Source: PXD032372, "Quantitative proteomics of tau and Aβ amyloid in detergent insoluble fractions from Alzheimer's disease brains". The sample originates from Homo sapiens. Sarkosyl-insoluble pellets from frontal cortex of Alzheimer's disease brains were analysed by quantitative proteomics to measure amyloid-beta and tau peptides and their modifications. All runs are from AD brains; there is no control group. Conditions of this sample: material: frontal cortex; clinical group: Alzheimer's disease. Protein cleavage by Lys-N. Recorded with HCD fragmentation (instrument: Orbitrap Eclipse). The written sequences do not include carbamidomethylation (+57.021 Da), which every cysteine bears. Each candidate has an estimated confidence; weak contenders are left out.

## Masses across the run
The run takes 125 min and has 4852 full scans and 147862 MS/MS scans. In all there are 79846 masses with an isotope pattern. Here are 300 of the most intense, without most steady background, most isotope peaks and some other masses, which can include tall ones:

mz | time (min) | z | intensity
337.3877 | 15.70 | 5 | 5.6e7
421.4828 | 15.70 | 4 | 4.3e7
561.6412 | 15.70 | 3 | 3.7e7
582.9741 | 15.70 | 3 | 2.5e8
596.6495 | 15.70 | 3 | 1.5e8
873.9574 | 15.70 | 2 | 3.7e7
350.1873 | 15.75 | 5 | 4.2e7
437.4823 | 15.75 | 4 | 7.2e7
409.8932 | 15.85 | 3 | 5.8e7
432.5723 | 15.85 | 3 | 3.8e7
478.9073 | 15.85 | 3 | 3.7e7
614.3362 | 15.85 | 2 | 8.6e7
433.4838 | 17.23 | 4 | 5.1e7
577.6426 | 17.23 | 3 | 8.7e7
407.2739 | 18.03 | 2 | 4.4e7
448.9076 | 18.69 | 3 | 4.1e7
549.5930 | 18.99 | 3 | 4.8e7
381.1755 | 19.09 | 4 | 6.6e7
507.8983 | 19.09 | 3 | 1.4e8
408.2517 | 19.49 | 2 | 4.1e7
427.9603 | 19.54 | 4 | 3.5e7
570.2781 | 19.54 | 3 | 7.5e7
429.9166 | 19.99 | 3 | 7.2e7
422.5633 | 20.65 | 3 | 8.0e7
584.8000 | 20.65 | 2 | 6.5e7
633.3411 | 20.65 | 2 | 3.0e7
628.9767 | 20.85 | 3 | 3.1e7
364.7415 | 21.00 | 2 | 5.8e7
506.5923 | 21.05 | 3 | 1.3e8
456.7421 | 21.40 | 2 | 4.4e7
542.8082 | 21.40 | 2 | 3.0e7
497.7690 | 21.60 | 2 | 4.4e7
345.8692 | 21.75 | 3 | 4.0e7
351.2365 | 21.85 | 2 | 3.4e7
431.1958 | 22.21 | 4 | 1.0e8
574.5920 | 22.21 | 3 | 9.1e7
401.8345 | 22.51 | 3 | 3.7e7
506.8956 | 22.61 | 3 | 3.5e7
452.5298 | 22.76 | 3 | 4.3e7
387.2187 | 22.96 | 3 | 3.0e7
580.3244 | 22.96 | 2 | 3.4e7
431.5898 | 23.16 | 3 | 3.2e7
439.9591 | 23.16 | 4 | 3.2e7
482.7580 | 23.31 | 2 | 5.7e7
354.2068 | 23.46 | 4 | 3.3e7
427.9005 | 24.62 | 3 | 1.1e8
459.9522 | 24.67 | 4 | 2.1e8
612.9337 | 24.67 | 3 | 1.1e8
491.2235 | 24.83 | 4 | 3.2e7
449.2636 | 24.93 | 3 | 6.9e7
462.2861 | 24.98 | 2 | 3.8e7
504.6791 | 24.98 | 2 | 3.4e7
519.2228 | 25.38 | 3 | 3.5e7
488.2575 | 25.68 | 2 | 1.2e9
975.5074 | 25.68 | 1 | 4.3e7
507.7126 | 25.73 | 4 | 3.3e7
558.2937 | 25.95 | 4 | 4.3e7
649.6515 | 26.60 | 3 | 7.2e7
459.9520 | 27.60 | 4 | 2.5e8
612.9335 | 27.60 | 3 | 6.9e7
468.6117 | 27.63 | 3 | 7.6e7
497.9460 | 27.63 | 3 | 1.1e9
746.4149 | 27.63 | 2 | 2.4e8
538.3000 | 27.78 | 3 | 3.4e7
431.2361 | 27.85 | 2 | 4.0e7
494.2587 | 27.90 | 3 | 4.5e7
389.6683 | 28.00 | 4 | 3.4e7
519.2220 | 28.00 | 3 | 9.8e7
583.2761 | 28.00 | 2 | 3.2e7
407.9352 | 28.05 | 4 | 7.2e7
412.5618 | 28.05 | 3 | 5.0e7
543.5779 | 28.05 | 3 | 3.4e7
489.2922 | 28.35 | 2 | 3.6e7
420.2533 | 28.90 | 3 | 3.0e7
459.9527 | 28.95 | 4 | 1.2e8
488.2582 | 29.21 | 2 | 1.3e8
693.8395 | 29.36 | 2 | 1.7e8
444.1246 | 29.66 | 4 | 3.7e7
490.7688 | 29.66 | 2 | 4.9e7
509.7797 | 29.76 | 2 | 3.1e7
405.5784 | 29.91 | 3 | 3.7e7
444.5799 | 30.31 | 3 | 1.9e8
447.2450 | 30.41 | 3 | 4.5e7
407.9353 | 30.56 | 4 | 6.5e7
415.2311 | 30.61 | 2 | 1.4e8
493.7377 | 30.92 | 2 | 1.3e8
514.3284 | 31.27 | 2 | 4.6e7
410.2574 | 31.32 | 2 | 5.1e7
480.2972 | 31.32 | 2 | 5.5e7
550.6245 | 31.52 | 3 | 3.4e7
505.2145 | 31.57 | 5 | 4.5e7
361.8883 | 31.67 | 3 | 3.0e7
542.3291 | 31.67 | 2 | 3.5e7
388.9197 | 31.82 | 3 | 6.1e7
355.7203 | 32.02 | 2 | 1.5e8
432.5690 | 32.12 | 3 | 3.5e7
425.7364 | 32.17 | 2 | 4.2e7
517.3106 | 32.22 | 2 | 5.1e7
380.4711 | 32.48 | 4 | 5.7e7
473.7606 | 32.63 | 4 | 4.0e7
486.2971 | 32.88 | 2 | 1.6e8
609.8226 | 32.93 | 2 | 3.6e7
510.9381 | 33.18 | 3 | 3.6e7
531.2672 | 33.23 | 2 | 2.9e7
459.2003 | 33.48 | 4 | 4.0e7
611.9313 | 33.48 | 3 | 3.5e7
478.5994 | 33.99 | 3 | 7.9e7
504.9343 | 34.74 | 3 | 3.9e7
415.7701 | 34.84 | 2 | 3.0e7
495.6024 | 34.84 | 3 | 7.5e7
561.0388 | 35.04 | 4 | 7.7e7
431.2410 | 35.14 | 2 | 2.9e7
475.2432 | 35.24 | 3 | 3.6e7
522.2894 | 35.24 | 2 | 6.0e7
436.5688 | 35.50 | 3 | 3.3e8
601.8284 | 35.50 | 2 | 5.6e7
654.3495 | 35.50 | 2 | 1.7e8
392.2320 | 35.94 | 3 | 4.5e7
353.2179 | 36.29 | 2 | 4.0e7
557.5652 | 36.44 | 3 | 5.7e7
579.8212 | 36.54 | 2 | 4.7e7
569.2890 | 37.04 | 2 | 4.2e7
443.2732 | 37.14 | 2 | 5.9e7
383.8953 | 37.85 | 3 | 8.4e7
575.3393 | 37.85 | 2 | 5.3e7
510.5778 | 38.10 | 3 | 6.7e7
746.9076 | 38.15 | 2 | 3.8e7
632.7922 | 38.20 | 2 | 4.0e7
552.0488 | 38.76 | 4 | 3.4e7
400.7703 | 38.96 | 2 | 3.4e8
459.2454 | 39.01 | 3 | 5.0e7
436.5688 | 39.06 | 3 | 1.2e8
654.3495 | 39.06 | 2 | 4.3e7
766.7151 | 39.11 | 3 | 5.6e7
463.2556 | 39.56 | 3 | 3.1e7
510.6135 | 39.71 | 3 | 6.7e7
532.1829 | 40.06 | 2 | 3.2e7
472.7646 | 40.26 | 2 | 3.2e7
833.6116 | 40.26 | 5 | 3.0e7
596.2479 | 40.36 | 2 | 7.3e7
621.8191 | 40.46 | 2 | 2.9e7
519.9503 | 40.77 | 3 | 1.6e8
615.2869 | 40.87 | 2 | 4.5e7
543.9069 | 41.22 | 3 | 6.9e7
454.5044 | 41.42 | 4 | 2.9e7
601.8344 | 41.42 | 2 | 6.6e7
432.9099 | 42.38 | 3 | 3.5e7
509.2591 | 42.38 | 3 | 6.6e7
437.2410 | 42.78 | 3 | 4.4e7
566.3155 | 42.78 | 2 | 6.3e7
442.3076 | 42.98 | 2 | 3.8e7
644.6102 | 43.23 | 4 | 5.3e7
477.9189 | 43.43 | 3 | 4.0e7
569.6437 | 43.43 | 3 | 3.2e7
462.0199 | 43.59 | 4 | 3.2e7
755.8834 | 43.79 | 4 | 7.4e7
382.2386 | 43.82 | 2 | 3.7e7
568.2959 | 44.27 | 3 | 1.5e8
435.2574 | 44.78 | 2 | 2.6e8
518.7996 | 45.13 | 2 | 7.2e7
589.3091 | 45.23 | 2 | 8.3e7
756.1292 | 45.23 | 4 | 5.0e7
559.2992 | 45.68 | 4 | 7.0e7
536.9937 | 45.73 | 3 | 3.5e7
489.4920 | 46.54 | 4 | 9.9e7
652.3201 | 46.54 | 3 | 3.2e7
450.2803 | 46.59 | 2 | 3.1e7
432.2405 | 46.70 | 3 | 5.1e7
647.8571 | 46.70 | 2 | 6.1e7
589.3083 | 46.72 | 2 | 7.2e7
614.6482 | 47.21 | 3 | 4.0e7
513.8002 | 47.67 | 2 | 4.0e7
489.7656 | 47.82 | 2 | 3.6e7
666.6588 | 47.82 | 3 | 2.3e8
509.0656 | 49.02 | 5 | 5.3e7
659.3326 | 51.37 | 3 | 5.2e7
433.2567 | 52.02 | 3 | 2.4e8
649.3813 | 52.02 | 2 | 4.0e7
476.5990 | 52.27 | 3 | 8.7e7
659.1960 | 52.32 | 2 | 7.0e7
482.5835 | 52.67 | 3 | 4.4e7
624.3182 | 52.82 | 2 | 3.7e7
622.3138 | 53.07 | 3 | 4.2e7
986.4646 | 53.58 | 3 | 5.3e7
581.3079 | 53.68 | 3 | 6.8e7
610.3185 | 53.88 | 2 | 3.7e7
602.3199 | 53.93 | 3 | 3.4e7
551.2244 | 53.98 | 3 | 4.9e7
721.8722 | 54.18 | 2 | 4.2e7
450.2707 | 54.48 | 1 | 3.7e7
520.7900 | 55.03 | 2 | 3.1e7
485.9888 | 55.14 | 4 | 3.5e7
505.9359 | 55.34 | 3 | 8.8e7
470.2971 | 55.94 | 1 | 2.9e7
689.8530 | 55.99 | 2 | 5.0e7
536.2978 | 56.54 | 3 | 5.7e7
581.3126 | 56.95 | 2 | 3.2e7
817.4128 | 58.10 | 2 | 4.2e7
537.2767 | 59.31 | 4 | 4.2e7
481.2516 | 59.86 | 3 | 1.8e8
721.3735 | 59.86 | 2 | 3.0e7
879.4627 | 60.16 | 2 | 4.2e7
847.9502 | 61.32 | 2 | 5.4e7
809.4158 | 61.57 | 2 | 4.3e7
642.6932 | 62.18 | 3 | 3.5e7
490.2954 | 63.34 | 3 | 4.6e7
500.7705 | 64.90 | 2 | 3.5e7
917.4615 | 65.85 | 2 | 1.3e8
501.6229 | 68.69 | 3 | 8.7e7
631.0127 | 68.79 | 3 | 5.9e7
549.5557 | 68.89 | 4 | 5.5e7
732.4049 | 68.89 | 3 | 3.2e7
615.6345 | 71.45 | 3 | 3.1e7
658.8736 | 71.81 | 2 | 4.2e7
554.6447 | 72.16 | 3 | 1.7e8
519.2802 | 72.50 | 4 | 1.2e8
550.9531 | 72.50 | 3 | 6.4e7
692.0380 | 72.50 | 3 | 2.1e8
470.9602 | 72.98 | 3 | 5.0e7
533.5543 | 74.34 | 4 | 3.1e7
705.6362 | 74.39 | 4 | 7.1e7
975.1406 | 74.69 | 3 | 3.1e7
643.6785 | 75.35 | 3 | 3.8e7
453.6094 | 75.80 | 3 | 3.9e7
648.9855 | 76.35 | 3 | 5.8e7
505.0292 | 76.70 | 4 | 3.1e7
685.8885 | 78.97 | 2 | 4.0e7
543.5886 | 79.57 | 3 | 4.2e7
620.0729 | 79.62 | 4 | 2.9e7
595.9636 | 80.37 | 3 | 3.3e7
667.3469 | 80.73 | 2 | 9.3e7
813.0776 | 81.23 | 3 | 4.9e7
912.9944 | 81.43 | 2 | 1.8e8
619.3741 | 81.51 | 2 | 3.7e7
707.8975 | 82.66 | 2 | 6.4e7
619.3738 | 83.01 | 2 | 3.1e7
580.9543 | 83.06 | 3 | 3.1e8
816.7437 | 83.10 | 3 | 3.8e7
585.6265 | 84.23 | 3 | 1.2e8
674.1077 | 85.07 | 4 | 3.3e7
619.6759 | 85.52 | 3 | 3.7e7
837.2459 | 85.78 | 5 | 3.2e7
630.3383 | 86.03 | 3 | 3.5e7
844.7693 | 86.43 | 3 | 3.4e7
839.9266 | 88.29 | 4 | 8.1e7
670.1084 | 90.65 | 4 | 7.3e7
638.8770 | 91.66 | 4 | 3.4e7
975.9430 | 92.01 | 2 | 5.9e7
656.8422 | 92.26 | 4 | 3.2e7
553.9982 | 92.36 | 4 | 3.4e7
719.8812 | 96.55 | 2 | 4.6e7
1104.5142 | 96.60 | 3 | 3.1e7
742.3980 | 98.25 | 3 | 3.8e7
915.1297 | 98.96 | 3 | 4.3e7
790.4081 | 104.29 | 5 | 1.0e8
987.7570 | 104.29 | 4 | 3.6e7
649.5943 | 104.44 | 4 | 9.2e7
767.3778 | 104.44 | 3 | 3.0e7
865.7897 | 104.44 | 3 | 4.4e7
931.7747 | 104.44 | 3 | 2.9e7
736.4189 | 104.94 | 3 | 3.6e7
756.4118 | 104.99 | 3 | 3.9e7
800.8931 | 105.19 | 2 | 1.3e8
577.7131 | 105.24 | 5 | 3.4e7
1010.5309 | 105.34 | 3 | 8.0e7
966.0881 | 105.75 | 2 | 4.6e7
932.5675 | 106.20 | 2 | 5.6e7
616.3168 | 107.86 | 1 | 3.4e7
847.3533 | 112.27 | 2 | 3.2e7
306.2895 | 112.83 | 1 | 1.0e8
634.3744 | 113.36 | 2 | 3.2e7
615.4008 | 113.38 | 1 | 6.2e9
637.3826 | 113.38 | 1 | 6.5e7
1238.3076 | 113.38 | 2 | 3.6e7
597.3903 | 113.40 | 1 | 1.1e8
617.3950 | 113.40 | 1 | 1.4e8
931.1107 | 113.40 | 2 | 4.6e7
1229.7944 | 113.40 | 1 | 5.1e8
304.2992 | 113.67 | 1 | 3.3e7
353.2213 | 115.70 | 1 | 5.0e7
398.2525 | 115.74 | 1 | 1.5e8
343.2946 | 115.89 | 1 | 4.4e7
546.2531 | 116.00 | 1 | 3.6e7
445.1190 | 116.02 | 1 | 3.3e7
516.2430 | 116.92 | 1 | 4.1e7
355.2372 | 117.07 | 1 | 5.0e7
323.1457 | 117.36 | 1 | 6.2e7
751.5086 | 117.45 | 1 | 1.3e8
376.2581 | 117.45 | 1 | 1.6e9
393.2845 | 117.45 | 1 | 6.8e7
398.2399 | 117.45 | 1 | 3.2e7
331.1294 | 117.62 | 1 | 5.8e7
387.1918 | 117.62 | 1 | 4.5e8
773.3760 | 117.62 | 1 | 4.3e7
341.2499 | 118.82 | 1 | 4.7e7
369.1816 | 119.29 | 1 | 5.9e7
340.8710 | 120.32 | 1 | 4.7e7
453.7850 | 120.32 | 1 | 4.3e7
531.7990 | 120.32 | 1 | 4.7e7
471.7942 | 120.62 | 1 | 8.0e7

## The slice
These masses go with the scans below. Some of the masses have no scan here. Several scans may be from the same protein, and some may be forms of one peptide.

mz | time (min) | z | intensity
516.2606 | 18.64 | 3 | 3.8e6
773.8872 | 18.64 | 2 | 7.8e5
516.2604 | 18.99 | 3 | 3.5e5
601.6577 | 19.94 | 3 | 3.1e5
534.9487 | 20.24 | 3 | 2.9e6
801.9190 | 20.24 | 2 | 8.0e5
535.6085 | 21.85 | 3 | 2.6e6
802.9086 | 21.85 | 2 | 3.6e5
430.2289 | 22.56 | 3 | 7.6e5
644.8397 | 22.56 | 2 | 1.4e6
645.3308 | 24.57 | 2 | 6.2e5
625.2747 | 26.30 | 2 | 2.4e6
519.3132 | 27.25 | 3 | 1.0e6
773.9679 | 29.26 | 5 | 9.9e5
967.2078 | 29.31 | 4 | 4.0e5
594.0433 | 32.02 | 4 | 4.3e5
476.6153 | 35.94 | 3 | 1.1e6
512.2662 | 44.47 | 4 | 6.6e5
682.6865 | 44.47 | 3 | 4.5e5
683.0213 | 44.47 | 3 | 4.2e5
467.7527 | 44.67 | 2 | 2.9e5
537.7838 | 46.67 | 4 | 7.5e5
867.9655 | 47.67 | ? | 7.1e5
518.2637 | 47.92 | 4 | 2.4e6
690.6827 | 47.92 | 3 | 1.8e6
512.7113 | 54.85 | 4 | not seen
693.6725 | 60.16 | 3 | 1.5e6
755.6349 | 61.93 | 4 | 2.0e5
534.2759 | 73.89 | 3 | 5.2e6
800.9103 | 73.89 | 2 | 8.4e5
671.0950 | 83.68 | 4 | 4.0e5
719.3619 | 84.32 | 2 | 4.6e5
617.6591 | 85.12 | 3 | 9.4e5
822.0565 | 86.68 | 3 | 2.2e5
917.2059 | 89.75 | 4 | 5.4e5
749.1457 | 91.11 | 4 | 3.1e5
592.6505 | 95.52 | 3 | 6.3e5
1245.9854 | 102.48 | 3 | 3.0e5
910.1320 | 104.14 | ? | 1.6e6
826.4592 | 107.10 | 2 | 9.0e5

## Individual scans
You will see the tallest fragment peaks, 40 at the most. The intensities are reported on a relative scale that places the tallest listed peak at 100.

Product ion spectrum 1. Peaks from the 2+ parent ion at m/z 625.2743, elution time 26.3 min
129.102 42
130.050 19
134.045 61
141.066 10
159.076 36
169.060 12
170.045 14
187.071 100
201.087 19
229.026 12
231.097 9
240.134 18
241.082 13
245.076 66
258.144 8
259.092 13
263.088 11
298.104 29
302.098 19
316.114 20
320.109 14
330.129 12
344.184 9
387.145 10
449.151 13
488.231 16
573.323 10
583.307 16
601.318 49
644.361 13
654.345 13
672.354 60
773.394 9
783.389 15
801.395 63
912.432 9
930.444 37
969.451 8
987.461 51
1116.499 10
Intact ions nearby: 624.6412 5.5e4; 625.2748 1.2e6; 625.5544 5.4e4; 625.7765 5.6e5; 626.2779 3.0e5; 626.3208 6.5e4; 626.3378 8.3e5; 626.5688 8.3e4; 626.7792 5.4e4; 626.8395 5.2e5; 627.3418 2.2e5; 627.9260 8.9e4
Peak annotations:
int EG	187.071
y2-H2O	245.076
b7	801.395
y1	134.045
b6	672.354
b9	987.461
b5	601.318
b8	930.444
int EG-CO	159.076
int EEG-H2O	298.104
int EEG	316.114
y3-H2O	302.098
int AE	201.087
b2-H2O	240.134
b4	488.231
b5-H2O	583.307
b7-H2O	783.389
y3	320.109
b6-H2O	654.345
y4	449.151
int EE	259.092
int EE-H2O	241.082
a6	644.361
int AEE	330.129
int EG-H2O	169.060
y2	263.088
a5	573.323
b10	1116.499
int ET	231.097
b8-H2O	912.432
b2	258.144
b9-H2O	969.451
Sequence: KETELAEEGED
Confidence: secure, 99%
Also possible: n/a

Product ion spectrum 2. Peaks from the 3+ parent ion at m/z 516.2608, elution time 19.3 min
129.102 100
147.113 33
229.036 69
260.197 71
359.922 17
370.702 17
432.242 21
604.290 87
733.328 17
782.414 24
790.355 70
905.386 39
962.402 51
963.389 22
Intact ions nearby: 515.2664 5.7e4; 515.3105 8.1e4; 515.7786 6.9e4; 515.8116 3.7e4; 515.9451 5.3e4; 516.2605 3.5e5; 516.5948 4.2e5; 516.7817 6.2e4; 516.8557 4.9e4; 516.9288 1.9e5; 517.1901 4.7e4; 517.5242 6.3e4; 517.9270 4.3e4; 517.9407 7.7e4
Peak annotations:
b2++	129.102
y6	604.290
y2	260.197
y8	790.355
y10	962.402
y9	905.386
y1	147.113
y4	432.242
y7	733.328
b7-NH3++	370.702
Sequence: KKSIQGDGEGDGDLK
Confidence: secure, 99%
Also possible: n/a

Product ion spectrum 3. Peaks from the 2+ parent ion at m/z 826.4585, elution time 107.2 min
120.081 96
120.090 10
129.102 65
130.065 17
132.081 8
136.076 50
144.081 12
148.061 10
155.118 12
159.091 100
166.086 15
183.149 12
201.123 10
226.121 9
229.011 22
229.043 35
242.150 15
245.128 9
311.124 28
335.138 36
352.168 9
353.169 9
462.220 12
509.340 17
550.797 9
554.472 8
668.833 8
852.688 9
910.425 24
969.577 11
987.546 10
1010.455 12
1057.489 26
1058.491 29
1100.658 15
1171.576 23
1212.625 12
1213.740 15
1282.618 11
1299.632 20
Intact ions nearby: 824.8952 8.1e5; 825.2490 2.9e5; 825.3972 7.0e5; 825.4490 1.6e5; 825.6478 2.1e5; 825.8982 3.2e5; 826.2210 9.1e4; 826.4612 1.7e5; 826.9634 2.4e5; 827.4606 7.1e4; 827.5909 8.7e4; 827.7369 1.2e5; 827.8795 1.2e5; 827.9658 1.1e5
Peak annotations:
immonium F	120.081
immonium Y	136.076
y2	311.124
b5	509.340
b11	1213.740
b10	1100.658
y1	148.061
Sequence: KLAPVPFFSLLQYE
Confidence: probable, 90%
Also possible: n/a

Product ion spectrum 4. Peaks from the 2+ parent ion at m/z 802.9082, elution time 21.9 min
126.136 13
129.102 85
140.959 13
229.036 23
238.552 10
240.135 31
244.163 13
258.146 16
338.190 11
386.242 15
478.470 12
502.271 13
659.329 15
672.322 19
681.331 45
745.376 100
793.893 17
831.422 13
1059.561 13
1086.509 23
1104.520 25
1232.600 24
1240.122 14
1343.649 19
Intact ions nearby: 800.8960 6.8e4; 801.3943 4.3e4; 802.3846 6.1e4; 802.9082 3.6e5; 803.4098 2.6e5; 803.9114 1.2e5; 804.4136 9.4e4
Peak annotations:
b14++	745.376
b13++	681.331
b11	1104.520
b12	1232.600
b11-H2O	1086.509
b13-H2O	1343.649
b13-H2O++	672.322
parent-H2O++	793.893
b6	659.329
y10	1059.561
y2	244.163
Sequence: KDSSQLGTDATKEKP
Confidence: probable, 90%
Also possible: n/a

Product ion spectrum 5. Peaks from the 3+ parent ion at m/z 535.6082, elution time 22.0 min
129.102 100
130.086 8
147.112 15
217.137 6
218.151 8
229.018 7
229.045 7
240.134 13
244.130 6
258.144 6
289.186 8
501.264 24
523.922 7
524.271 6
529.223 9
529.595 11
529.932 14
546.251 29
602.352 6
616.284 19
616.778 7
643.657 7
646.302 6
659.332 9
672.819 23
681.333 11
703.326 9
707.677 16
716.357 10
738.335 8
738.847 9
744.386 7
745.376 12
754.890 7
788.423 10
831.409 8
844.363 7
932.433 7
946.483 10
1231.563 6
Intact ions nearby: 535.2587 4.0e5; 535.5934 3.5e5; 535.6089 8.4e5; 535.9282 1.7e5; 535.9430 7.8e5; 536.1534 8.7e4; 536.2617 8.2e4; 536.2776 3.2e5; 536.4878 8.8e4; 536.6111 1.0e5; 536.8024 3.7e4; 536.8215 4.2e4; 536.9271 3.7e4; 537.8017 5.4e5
Same neutral mass as scan 4, at another charge and at about the same time. Recurring here: scan 4's b6, b13++ and b14++.
Peak annotations:
b5	546.251
b13-NH3++	672.819
parent-NH3+++	529.932
b14++	745.376
b13++	681.333
b7	716.357
y7	788.423
y9	946.483
b6	659.332
b5-NH3	529.223
b9	932.433
y5	602.352
b2	244.130
Sequence: KDSSQLGTDATKEKP
Confidence: secure, 99%
Also possible: n/a

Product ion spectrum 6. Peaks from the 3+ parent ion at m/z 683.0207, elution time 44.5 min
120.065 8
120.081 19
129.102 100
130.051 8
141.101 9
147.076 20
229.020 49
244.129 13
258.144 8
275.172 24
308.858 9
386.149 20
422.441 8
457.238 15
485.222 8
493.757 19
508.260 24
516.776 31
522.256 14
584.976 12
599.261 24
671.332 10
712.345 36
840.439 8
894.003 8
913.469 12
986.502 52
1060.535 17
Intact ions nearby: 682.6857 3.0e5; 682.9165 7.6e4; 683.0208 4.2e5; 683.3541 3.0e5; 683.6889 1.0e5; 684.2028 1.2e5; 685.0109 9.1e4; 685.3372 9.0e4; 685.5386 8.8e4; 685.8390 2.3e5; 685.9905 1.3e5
Peak annotations:
y8	986.502
int PCQVNI	712.345
int PCQVN	599.261
y2	275.172
y1	147.076
int PCQ	386.149
immonium F	120.081
y8++	493.757
b9	1060.535
b8++	457.238
b9-NH3++	522.256
b8	913.469
y1-NH3	130.051
y2-NH3	258.144
Sequence: KLDEKNNAFPCQVNIKQ via the M+1 peak
Confidence: probable, 90%
Also possible: n/a

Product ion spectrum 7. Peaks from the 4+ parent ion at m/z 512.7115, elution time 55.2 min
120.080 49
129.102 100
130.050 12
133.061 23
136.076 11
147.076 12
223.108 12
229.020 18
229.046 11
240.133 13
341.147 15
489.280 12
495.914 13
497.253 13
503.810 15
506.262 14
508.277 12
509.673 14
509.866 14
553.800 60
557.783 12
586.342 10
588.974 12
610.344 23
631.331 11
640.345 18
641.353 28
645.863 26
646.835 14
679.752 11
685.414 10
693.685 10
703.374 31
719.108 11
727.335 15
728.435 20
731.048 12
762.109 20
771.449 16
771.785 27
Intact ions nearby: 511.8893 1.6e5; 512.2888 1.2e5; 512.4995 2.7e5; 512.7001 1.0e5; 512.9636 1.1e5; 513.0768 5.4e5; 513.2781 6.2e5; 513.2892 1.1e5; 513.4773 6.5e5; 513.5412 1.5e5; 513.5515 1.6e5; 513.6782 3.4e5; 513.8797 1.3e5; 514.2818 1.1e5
Peak annotations: none made
Sequence: unknown

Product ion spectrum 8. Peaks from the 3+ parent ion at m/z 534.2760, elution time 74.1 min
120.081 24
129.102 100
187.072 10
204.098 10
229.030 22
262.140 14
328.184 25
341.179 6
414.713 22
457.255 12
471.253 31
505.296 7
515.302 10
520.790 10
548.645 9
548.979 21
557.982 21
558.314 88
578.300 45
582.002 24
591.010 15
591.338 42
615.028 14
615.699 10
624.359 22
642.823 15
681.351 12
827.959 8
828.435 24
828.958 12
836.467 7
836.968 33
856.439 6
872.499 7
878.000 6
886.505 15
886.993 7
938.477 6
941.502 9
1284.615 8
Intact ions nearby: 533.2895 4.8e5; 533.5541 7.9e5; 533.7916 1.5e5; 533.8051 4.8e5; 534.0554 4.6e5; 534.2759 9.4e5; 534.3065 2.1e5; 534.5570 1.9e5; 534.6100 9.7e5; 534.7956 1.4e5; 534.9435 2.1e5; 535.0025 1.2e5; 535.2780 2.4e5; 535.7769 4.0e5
Peak annotations:
b10++	578.300
b8++	471.253
int IVD	328.184
immonium F	120.081
b7++	414.713
b11++	642.823
b6	681.351
y2-NH3	187.072
y2	204.098
b9++	520.790
b8	941.502
b6++	341.179
Sequence: KAALCHFIVDELNA
Confidence: secure, 99%
Also possible: n/a

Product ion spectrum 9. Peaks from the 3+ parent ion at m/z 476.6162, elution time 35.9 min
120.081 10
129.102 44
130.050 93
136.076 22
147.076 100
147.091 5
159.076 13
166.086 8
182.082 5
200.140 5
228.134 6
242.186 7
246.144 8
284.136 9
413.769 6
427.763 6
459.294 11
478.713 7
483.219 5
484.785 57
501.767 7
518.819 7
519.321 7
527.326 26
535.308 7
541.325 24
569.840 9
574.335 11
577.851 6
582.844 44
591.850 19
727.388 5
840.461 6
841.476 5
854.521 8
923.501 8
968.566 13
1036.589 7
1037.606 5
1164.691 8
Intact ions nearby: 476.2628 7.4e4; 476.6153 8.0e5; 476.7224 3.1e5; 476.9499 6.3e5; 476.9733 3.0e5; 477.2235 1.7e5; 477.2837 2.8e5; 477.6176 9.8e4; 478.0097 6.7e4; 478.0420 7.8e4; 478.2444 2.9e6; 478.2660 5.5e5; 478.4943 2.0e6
Peak annotations:
y1	147.076
y1-NH3	130.050
b8++	484.785
b10-H2O++	582.844
b9++	541.325
b10++	591.850
b8	968.566
y2	246.144
b7	854.521
b10-H2O	1164.691
b2	242.186
b7++	427.763
y2-H2O	228.134
Sequence: KLTQRQVNITVQ
Confidence: secure, 99%
Also possible: n/a

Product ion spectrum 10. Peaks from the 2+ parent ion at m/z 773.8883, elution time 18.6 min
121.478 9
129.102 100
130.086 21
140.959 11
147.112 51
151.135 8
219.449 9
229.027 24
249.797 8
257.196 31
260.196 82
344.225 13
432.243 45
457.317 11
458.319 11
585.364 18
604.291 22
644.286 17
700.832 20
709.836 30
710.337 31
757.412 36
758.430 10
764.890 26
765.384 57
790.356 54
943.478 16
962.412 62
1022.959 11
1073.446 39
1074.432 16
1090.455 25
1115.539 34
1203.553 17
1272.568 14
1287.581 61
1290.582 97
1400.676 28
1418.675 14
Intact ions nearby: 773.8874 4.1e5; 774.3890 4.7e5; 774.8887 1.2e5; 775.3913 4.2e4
Same neutral mass as scan 2, at another charge. Shared peaks include scan 2's y1, y2, y4, y6, y8 and y10.
Peak annotations:
y1-H2O	129.102
y13	1290.582
y2	260.196
y10	962.412
b13	1287.581
parent-NH3++	765.384
y8	790.356
y1	147.112
y4	432.243
y11-NH3	1073.446
b7	757.412
b11	1115.539
b2	257.196
y14++ iso1	710.337
y14++	709.836
b14	1400.676
parent-H2O++	764.890
y11	1090.455
y6	604.291
y1-NH3	130.086
b14++	700.832
b5	585.364
b13++	644.286
y12	1203.553
b9	943.478
y13-H2O	1272.568
y14	1418.675
b3	344.225
b4	457.317
Sequence: KKSIQGDGEGDGDLK
Confidence: secure, 99%
Also possible: n/a

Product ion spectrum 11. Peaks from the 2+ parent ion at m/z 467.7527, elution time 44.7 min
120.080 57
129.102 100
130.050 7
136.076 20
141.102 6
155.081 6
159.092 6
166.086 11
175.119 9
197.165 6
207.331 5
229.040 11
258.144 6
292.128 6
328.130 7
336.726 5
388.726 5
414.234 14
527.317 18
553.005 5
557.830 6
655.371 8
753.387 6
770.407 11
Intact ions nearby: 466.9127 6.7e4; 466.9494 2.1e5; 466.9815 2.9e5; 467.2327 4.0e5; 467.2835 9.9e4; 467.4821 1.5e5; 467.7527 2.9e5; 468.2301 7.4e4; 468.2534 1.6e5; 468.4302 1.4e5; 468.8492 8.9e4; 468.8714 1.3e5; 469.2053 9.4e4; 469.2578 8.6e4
Peak annotations:
immonium F	120.080
b5	527.317
b4	414.234
y1	166.086
b6	655.371
b2	258.144
Sequence: KEGVIQNF
Confidence: secure, 99%
Also possible: n/a

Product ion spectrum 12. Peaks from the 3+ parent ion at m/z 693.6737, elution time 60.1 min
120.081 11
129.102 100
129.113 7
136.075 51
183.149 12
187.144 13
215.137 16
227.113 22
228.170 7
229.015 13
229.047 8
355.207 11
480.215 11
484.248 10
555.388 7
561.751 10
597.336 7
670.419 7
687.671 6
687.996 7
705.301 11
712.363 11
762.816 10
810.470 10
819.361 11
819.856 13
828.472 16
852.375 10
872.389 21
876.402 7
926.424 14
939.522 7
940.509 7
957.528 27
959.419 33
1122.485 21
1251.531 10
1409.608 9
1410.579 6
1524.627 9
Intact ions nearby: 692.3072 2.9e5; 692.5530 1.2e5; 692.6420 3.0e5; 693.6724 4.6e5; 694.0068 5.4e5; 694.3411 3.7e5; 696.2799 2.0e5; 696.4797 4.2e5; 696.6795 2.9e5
Peak annotations:
immonium Y	136.075
y8	959.419
b9	957.528
y2	227.113
y9	1122.485
y7	872.389
int TL	215.137
b8	828.472
y16++	926.424
y14++ iso1	819.856
int TL-CO	187.144
y14++	819.361
y12++	705.301
y6	712.363
y3	355.207
y8++	480.215
y13++	762.816
y4	484.248
b8-H2O	810.470
y10	1251.531
y9++	561.751
y13	1524.627
y12	1409.608
b2	228.170
parent-NH3+++	687.996
b5	555.388
b6	670.419
b9-H2O	939.522
b9-NH3	940.509
y5	597.336
parent-H2O+++	687.671
Sequence: KVTLLDGTEYSCDLEKHA
Confidence: secure, 99%
Also possible: n/a

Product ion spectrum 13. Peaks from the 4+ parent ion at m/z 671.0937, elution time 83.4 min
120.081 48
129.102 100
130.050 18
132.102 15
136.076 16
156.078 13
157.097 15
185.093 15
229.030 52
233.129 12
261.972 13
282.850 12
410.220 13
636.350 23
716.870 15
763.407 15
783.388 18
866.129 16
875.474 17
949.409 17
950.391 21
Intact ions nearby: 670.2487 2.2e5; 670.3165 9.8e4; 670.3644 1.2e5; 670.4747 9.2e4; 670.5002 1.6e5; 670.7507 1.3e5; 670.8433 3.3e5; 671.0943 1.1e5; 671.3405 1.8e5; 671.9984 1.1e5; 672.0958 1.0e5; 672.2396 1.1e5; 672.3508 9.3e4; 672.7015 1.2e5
Peak annotations: none made
Sequence: unassigned

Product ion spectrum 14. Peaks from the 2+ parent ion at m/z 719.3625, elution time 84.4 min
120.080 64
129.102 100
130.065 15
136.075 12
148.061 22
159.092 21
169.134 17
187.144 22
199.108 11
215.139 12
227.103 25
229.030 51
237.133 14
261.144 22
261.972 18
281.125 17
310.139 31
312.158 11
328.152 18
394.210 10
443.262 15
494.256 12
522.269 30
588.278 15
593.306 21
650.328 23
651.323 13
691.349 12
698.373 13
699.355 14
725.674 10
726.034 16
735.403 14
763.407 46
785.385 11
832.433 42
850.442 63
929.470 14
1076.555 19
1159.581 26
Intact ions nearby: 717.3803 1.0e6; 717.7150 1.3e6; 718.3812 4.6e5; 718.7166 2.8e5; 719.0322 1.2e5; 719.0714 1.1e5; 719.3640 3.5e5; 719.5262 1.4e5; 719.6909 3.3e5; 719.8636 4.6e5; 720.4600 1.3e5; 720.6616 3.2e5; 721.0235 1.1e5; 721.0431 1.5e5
Peak annotations:
b8	850.442
b7	763.407
b8-H2O	832.433
int PET-H2O	310.139
b4	522.269
b11-H2O	1159.581
b6	650.328
y1	148.061
y2	261.144
b5	593.306
int PET	328.152
b2	281.125
b3	394.210
Sequence: (ac)-THLQAGLSPETLE
Confidence: probable, 90%
Also possible: (ac)-THLQAGLSPETIE (outside chance, 5%)

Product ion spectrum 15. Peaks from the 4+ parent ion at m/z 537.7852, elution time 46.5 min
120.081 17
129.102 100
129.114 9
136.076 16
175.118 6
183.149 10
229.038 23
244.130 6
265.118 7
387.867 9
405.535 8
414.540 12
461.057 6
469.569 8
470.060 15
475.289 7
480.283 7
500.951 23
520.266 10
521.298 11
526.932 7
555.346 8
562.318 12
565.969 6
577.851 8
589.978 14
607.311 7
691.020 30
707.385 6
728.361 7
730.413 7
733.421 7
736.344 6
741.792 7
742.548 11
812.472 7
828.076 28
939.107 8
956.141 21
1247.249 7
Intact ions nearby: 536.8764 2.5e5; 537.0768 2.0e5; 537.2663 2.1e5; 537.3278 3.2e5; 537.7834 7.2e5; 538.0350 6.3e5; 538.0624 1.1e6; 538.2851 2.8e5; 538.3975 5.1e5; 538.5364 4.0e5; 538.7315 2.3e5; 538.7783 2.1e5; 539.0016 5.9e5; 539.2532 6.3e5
Peak annotations:
immonium Y	136.076
y6	562.318
y10++	521.298
y11++	577.851
y8	812.472
b12-H2O++	728.361
y5	475.289
b5	607.311
b6	736.344
Sequence: KVEYSEEELKTHISKGTLG
Confidence: probable, 90%
Also possible: n/a

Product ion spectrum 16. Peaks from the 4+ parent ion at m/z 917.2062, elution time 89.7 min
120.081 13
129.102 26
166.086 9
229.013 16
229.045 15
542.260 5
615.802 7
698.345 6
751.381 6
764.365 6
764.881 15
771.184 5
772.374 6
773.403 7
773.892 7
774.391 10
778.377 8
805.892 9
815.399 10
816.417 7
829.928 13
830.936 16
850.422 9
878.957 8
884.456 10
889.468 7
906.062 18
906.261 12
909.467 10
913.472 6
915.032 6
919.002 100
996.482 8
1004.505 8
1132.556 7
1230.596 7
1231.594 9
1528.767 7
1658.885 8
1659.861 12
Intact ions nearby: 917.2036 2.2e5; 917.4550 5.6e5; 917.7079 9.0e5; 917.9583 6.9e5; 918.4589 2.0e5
Peak annotations:
b15-NH3++	764.881
b16++	829.928
immonium F	120.081
y1	166.086
y8	778.377
b16	1658.885
y10	996.482
b15++	773.403
b30++	1528.767
Sequence: KSSSTGNLLDKDDLAIPPPDYGAASRAFPAQTASGF
Confidence: uncertain, 60%
Also possible: n/a

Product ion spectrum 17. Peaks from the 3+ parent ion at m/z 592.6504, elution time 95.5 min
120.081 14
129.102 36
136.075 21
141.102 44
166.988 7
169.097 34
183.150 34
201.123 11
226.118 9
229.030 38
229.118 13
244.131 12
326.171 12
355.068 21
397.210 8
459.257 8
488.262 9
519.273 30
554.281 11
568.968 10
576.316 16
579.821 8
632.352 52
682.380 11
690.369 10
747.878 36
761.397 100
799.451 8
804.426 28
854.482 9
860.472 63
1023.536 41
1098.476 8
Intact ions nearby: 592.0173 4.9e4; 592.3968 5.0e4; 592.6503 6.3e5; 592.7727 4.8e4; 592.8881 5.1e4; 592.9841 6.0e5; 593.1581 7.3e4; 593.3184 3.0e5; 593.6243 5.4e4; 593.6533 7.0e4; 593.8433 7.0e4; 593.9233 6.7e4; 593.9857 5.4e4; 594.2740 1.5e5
Peak annotations:
y6	761.397
y7	860.472
y5	632.352
a2	141.102
y8	1023.536
y12++	747.878
b2	169.097
y4	519.273
y13++	804.426
immonium Y	136.075
y9++	576.316
int LD	229.118
int PLD	326.171
int DK	244.131
int PLDLD	554.281
int PLDLDK	682.380
int LD-CO	201.123
y14+++	568.968
y11++	690.369
b14++	799.451
b4	397.210
Sequence: APLDLDKYVEIARLC
Confidence: secure, 99%
Also possible: n/a

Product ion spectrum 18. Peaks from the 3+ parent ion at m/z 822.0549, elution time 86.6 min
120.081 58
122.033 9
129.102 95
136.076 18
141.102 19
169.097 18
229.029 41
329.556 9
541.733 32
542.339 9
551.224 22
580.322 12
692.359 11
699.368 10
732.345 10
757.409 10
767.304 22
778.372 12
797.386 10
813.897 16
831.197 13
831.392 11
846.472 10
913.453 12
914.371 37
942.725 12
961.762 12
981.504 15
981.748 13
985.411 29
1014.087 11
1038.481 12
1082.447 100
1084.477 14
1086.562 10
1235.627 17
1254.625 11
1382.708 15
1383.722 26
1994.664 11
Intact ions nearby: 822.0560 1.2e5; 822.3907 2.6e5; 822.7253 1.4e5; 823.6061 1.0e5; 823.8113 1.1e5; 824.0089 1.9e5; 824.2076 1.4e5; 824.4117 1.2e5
Peak annotations:
y9	1082.447
immonium F	120.081
y7	914.371
y9++	541.733
y8	985.411
y6	767.304
y4	551.224
int PA-CO	141.102
immonium Y	136.076
int PA	169.097
b10	1235.627
b11	1382.708
b9-H2O	1086.562
Sequence: KLALEKYEEMFPAFTDSREC
Confidence: probable, 90%
Also possible: n/a

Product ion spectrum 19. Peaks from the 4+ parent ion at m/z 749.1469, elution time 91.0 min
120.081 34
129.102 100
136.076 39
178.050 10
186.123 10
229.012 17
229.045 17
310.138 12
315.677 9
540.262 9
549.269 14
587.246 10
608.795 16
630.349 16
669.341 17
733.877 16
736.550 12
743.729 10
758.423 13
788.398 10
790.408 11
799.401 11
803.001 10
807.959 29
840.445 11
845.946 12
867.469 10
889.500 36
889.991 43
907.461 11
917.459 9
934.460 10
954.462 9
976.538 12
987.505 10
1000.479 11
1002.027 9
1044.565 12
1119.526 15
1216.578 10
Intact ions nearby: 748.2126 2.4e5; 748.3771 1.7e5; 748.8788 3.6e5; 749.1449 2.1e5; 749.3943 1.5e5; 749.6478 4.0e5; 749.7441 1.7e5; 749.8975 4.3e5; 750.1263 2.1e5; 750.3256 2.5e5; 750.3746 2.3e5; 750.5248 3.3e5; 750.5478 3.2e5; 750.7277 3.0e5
Peak annotations:
immonium Y	136.076
b15++	889.500
immonium F	120.081
b14++	807.959
y11++	608.795
y6	630.349
y10	1119.526
b13++	758.423
int PPD	310.138
y8	907.461
int PPDYN	587.246
y11	1216.578
y6++	315.677
Sequence: KRLGSLVDEFKELVYPPDYNPEGKVT
Confidence: uncertain, 60%
Also possible: n/a

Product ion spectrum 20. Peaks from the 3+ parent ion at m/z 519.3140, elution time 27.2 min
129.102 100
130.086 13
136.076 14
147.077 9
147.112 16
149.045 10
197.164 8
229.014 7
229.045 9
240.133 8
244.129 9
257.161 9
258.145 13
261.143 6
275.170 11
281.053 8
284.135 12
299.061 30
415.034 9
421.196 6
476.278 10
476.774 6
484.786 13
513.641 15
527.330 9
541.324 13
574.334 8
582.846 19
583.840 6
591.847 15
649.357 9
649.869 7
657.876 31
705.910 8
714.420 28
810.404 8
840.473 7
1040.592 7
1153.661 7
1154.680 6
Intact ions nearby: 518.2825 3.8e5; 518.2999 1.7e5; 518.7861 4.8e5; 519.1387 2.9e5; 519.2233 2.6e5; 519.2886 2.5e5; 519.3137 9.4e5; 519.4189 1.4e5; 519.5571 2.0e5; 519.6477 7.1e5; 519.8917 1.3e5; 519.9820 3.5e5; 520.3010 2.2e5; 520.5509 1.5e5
Relative to scan 9, this peptide measures about 128.09 Da heavier. Shared peaks include scan 9's b8++, b9++ and b10++. Moved by the same mass: scan 9's y1 to 275.170 (y2 here).
Peak annotations:
y1-H2O	129.102
y11++	657.876
y12++	714.420
b10-H2O++	582.846
y1	147.112
parent-NH3+++	513.641
b10++	591.847
b9++	541.324
y2-NH3	258.145
b8++	484.786
y1-NH3	130.086
y2	275.170
b8-NH3++	476.278
y11-NH3++	649.357
y2-H2O	257.161
y12-NH3++	705.910
Sequence: KLTQRQVNITVQK
Confidence: secure, 99%
Also possible: n/a

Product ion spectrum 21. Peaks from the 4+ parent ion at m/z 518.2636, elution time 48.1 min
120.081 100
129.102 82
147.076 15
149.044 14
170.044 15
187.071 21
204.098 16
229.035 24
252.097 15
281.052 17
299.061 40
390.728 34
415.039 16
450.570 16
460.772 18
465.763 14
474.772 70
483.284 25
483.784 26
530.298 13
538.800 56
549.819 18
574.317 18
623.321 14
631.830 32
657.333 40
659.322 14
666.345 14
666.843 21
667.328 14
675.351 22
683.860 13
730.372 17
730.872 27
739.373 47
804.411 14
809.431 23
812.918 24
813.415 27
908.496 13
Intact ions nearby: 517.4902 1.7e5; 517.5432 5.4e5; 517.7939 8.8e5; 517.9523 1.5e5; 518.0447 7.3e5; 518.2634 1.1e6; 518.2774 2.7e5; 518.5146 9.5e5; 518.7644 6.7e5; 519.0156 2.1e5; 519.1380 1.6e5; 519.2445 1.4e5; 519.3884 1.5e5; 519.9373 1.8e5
Peak annotations:
immonium F	120.081
b9++	474.772
b10++	538.800
b14++	739.373
b7++	390.728
b12++	631.830
b15++ iso1	813.415
b14-NH3++	730.872
b15++	812.918
b13++	675.351
y2-NH3	187.071
b13-NH3++	666.843
b11++	574.317
b14-H2O++	730.372
b13+++	450.570
y2	204.098
b12-NH3++	623.321
b9-H2O++	465.763
b13-H2O++	666.345
b15-NH3++	804.411
b10-NH3++	530.298
Sequence: KTHRGLSPAQADSQFLENA
Confidence: secure, 99%
Also possible: n/a

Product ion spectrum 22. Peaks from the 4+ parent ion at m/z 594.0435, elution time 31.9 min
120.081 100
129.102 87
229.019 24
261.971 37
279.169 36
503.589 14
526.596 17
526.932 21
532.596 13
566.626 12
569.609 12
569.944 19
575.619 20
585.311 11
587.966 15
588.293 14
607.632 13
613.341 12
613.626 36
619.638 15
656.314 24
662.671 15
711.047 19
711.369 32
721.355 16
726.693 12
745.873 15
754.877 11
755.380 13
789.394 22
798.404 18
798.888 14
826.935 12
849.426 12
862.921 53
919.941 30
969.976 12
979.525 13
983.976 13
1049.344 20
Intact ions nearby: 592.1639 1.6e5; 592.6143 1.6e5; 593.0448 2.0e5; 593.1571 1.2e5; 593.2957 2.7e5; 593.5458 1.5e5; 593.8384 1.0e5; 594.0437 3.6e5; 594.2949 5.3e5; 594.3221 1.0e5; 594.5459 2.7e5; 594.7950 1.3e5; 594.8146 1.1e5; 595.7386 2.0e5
Peak annotations:
immonium F	120.081
b16++	862.921
b17+++	613.626
y2	279.169
b13++	711.369
b17++	919.941
b18+++	656.314
b15-H2O++	789.394
b16+++	575.619
b15++	798.404
b14-H2O++	745.873
b14+++	503.589
b15+++	532.596
b18++	983.976
b14++ iso1	755.380
b14++	754.877
Sequence: KREPPSPQGRSSNSSENQQFL
Confidence: probable, 90%
Also possible: n/a

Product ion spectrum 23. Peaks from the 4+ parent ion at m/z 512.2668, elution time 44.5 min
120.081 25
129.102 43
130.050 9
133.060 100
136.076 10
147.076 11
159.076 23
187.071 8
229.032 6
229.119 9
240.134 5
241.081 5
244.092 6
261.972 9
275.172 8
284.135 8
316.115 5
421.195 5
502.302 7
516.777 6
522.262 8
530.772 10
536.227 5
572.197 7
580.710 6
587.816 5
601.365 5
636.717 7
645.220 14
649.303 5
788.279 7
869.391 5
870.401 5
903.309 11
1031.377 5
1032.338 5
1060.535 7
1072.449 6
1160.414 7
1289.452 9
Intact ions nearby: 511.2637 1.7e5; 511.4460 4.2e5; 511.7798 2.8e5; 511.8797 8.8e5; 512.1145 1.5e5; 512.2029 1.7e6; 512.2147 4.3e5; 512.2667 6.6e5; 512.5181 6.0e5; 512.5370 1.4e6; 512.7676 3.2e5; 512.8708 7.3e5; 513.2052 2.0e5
Peak annotations:
immonium F	120.081
y1	147.076
b9++	530.772
y1-NH3	130.050
y2	275.172
b9-NH3++	522.262
b9	1060.535
y4	502.302
y5	601.365
Sequence: KLDEKNNAFPCQVNIKQ
Confidence: probable, 90%
Also possible: n/a

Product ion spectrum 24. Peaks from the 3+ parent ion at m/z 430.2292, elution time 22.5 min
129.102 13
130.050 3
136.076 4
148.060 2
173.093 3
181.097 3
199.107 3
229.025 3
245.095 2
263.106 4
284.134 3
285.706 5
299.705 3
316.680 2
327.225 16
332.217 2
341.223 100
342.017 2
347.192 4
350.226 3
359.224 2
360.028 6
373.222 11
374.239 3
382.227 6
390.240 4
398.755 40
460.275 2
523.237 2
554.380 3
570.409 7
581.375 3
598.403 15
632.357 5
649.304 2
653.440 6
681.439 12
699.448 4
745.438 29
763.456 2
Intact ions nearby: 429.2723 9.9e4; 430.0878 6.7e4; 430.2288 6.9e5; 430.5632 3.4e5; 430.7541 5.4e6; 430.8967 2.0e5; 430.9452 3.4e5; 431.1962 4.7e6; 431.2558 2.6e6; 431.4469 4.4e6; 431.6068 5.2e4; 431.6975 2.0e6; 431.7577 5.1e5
Peak annotations:
y3	347.192
y1-H2O	130.050
y4	460.275
y1	148.060
Sequence: KEVQTNELKAE
Confidence: probable, 90%
Also possible: n/a

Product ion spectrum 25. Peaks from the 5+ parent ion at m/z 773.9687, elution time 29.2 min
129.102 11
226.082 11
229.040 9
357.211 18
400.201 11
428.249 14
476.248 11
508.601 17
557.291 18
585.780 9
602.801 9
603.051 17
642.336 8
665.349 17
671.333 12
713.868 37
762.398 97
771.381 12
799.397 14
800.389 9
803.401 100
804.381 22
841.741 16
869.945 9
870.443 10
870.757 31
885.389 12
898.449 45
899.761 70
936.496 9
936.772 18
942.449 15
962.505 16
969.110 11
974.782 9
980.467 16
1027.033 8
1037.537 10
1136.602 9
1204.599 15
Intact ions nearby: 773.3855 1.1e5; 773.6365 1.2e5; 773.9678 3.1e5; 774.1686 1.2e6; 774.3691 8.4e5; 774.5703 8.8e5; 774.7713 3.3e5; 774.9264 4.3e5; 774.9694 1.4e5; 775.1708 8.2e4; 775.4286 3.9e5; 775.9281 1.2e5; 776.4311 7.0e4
Peak annotations:
y22+++	803.401
y14++	762.398
y25+++	899.761
y17++	898.449
y13++	713.868
y24+++	870.757
b5	557.291
b3	357.211
y12++	665.349
y14+++	508.601
y23+++	841.741
y18++	962.505
y27+++	980.467
y22++	1204.599
y26+++	942.449
b4	428.249
b7	799.397
b6	671.333
b7++	400.201
y13+++	476.248
b27+++	969.110
y16++ iso1	870.443
y16++	869.945
y19++	1027.033
Sequence: KEVAENQQNQSSDPEEEKGSQPPPAAESQSSLRRQ
Confidence: secure, 99%
Also possible: n/a

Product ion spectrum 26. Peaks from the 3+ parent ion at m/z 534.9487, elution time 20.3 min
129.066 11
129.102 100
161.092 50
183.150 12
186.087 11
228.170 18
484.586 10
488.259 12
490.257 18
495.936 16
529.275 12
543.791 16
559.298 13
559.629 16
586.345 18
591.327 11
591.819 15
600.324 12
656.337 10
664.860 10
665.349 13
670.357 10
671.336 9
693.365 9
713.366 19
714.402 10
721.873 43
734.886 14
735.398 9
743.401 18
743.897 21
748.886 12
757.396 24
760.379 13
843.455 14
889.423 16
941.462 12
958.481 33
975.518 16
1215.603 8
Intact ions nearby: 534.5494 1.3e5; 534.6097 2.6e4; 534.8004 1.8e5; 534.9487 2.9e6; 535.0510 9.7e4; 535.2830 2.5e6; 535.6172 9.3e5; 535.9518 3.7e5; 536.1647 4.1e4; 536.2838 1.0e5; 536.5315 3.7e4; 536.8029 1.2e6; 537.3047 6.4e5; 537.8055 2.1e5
Peak annotations:
y2	161.092
b13++	721.873
b8	958.481
b14++	757.396
b13-NH3++	713.366
b2	228.170
b5	586.345
b9++	543.791
y9	889.423
b10-NH3++	591.819
b7	843.455
y8	760.379
b10++	600.324
b8-NH3	941.462
b14-NH3++	748.886
parent-NH3+++	529.275
b10-H2O++	591.327
int GA	129.066
int GGA	186.087
b6	714.402
b11-NH3++	656.337
b11++	664.860
b12++	693.365
Sequence: KVKETQEDKLEGGAA
Confidence: secure, 99%
Also possible: n/a

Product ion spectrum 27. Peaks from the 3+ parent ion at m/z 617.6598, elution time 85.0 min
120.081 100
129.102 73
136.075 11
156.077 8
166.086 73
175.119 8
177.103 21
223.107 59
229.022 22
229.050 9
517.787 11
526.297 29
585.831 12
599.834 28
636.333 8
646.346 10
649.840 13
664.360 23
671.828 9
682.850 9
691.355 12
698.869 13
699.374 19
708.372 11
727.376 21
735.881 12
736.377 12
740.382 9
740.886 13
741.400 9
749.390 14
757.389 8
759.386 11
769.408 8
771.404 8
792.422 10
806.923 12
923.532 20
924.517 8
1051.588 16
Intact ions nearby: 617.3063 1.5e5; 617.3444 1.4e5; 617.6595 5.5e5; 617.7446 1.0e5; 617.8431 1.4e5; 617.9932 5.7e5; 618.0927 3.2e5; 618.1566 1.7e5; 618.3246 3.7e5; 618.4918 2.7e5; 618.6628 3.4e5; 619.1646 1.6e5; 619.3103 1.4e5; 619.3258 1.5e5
Peak annotations:
immonium F	120.081
y1	166.086
y2	223.107
b9++	526.297
b10++	599.834
b11++	664.360
b8	923.532
b12-H2O++ iso1	699.374
b9	1051.588
b13-H2O++	749.390
b12-H2O++	698.869
b9-NH3++	517.787
Sequence: KVRPAELEQFESTIGF
Confidence: probable, 90%
Also possible: n/a

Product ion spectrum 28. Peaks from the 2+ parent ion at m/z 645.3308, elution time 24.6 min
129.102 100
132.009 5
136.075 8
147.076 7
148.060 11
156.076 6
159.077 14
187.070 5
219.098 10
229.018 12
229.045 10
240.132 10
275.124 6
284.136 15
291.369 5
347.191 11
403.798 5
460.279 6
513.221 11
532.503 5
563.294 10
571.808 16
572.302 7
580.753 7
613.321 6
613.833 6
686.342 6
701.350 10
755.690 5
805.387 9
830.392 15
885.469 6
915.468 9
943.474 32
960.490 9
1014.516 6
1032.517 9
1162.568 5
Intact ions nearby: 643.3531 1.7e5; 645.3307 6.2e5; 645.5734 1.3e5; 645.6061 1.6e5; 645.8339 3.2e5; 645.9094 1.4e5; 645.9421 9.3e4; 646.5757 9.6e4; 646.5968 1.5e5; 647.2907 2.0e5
Against scan 24, this peptide measures about 0.98 Da heavier. Recurring here: scan 24's y1, y3 and y4.
Peak annotations:
b8	943.474
b10++	571.808
b7	830.392
y1	148.060
y3	347.191
y2	219.098
b2-H2O	240.132
b6	701.350
b10-NH3++	563.294
y9	1032.517
y7	805.387
y5-NH3	572.302
y9-H2O	1014.516
y4	460.279
y6-H2O	686.342
Sequence: KEVQTN(deam)ELKAE
Confidence: probable, 90%
Also possible: KEVQ(deam)TNELKAE (outside chance, 5%)

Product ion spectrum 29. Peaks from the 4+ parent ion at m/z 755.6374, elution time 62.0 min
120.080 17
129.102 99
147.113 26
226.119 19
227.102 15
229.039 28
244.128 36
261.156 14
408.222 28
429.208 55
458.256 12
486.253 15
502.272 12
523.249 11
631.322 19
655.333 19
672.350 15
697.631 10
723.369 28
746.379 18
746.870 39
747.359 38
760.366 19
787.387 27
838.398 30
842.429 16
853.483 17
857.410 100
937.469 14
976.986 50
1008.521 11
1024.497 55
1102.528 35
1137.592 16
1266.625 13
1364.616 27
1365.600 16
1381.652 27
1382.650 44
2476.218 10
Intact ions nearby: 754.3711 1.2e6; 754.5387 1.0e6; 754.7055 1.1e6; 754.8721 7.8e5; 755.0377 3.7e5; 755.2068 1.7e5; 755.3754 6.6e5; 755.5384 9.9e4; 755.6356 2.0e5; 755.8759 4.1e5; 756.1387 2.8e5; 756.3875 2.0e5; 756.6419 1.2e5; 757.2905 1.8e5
Peak annotations:
y7	857.410
y7++	429.208
b17++	976.986
b6	655.333
y6	760.366
y5	631.322
b8	853.483
int LDKE	486.253
y4	502.272
Sequence: KEPTQAVVEEQVLDKEEPLPEEQRQA
Confidence: probable, 90%
Also possible: n/a

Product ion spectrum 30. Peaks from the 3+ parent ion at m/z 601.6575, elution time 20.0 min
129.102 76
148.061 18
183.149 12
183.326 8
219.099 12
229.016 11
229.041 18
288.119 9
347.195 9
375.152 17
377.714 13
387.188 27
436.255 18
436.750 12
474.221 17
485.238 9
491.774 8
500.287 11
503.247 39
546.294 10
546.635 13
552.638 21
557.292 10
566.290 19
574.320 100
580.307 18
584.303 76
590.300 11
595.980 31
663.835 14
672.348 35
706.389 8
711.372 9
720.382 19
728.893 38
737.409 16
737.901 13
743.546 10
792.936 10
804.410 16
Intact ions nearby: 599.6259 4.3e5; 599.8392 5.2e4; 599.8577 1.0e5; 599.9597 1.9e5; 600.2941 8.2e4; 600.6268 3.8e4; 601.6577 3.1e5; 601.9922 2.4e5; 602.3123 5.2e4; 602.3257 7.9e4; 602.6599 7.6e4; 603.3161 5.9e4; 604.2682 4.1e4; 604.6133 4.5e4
Relative to scan 28, the neutral mass is about 513.30 Da heavier. Recurring here: that scan's y1, y2 and y3.
Peak annotations:
b12++	728.893
b11++	672.348
parent-NH3+++	595.980
b12-NH3++	720.382
y1	148.061
b7++	436.255
y7	804.410
b11-NH3++	663.835
b6-H2O++	377.714
y2	219.099
b8++	500.287
b13++	792.936
y3	347.195
b8-NH3++	491.774
Sequence: KRETKEVQTNELKAE
Confidence: probable, 90%
Also possible: n/a

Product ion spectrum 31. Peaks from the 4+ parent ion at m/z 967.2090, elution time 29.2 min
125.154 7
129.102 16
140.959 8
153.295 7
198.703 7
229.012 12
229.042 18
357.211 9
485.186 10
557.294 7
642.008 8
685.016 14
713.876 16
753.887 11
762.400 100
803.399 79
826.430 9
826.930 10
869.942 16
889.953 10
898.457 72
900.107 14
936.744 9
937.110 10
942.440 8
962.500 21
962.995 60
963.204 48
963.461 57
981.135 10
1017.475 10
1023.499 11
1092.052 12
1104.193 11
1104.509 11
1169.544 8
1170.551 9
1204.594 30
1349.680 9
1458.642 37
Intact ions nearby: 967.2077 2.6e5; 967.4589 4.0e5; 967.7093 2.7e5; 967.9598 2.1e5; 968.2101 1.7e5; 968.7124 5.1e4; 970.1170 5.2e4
The same neutral mass as scan 25, at another charge and at about the same time. The peaks in common include that scan's y13++, y14++, y16++, y17++, y18++, y22++, y22+++ and y26+++.
Peak annotations:
y14++	762.400
y22+++	803.399
y17++	898.457
b13	1458.642
y22++	1204.594
y18++	962.500
y16++	869.942
y13++	713.876
y19+++	685.016
y14-NH3++	753.887
b9-H2O	1023.499
y15++ iso1	826.930
int PEEE	485.186
y17-NH3++	889.953
y32+++	1170.551
y15++	826.430
b3	357.211
b10	1169.544
y26+++	942.440
y18+++	642.008
b5	557.294
Sequence: KEVAENQQNQSSDPEEEKGSQPPPAAESQSSLRRQ
Confidence: probable, 90%
Also possible: n/a

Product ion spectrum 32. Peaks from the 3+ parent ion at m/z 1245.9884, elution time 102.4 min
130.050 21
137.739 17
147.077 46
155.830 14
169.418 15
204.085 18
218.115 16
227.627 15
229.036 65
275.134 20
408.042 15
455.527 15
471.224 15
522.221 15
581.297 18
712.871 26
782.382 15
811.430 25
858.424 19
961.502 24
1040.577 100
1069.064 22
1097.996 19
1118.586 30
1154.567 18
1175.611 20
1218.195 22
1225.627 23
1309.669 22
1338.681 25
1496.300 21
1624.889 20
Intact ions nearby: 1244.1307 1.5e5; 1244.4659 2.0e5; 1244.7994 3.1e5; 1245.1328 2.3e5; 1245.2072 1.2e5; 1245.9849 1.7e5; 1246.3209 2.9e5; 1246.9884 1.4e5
Peak annotations:
b9	1040.577
y1	147.077
b13++	712.871
y1-NH3	130.050
y3	275.134
y8	858.424
int PEASPV	581.297
y2	218.115
y5-NH3	471.224
Sequence: KVVEREEAVPEASPVTQAGASVITVETVIQENVGAQ via the M+1 peak
Confidence: uncertain, 50%
Also possible: KVVEREEAVPEASPVTQ(deam)AGASVITVETVIQENVGAQ (outside chance, 10%)

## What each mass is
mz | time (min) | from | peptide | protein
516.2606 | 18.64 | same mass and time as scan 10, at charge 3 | KKSIQGDGEGDGDLK | NAPB
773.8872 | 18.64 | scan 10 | KKSIQGDGEGDGDLK | NAPB
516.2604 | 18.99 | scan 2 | KKSIQGDGEGDGDLK | NAPB
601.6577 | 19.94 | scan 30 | KRETKEVQTNELKAE | EPB41L2
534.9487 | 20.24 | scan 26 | KVKETQEDKLEGGAA | EPB41L2
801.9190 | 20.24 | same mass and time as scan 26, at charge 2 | KVKETQEDKLEGGAA | EPB41L2
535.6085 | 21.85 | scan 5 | KDSSQLGTDATKEKP | EPB41L2
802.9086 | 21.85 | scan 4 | KDSSQLGTDATKEKP | EPB41L2
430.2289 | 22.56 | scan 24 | KEVQTNELKAE | EPB41L2
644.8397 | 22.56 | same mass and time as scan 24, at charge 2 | KEVQTNELKAE | EPB41L2
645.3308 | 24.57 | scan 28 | KEVQTN(deam)ELKAE (site uncertain) | EPB41L2
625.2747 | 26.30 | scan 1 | KETELAEEGED | EPB41L2
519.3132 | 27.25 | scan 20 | KLTQRQVNITVQK | HACD3
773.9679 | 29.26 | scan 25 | KEVAENQQNQSSDPEEEKGSQPPPAAESQSSLRRQ | EPB41L2
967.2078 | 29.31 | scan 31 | KEVAENQQNQSSDPEEEKGSQPPPAAESQSSLRRQ | EPB41L2
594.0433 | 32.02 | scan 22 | KREPPSPQGRSSNSSENQQFL | MADD
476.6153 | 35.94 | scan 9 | KLTQRQVNITVQ | HACD3
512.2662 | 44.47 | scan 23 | KLDEKNNAFPCQVNIKQ | ANLN
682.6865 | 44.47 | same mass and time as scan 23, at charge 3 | KLDEKNNAFPCQVNIKQ | ANLN
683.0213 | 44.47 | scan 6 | KLDEKNNAFPCQVNIKQ via the M+1 peak | ANLN
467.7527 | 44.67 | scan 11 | KEGVIQNF | AFDN
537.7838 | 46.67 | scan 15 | KVEYSEEELKTHISKGTLG | XRCC6
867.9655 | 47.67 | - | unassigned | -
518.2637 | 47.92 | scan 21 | KTHRGLSPAQADSQFLENA | EPB41L2
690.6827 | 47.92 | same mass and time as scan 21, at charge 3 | KTHRGLSPAQADSQFLENA | EPB41L2
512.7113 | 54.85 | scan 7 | unassigned | -
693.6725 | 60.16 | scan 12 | KVTLLDGTEYSCDLEKHA | EPB41L2
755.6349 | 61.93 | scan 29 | KEPTQAVVEEQVLDKEEPLPEEQRQA | EPB41L2
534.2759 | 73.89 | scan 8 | KAALCHFIVDELNA | NAPB
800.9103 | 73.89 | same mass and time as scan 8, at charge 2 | KAALCHFIVDELNA | NAPB
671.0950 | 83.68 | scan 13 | unassigned | -
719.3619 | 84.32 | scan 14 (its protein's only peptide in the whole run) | (ac)-THLQAGLSPETLE | CLVS2 (or a close relative) (rests on one peptide)
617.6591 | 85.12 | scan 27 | KVRPAELEQFESTIGF | EPB41L2
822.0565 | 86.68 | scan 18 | KLALEKYEEMFPAFTDSREC | NAPB
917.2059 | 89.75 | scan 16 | KSSSTGNLLDKDDLAIPPPDYGAASRAFPAQTASGF (uncertain) | BAIAP2, if the peptide is right
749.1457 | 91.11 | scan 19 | KRLGSLVDEFKELVYPPDYNPEGKVT (uncertain) | XRCC6, if the peptide is right
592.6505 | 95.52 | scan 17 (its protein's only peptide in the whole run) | APLDLDKYVEIARLC | PPP6C (rests on one peptide)
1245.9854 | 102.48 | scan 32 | KVVEREEAVPEASPVTQAGASVITVETVIQENVGAQ via the M+1 peak (only a guess) | EPB41L2, if the peptide is right
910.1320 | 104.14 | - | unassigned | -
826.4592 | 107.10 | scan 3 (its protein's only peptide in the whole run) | KLAPVPFFSLLQYE | APRT (rests on one peptide)

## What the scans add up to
- Scans 1, 4, 5, 12, 21, 24, 25, 26, 27, 28, 29, 30 and 31: 10 peptides of Band 4.1-like protein 2 (EPB41L2, O43491). These scans cover residues 13-62, 100-125, 176-205, 221-238, 380-398, 458-473 and 995-1005 of its 1005 residues. Scan 32 may belong here too.
- Scans 2, 8, 10 and 18: 3 peptides of Beta-soluble NSF attachment protein (NAPB, Q9H115). These scans cover residues 208-241 and 284-298 of its 298 residues.
- Scans 9 and 20: 2 peptides of Very-long-chain (3R)-3-hydroxyacyl-CoA dehydratase 3 (HACD3, Q9P035). These scans cover residues 72-84 of its 362 residues.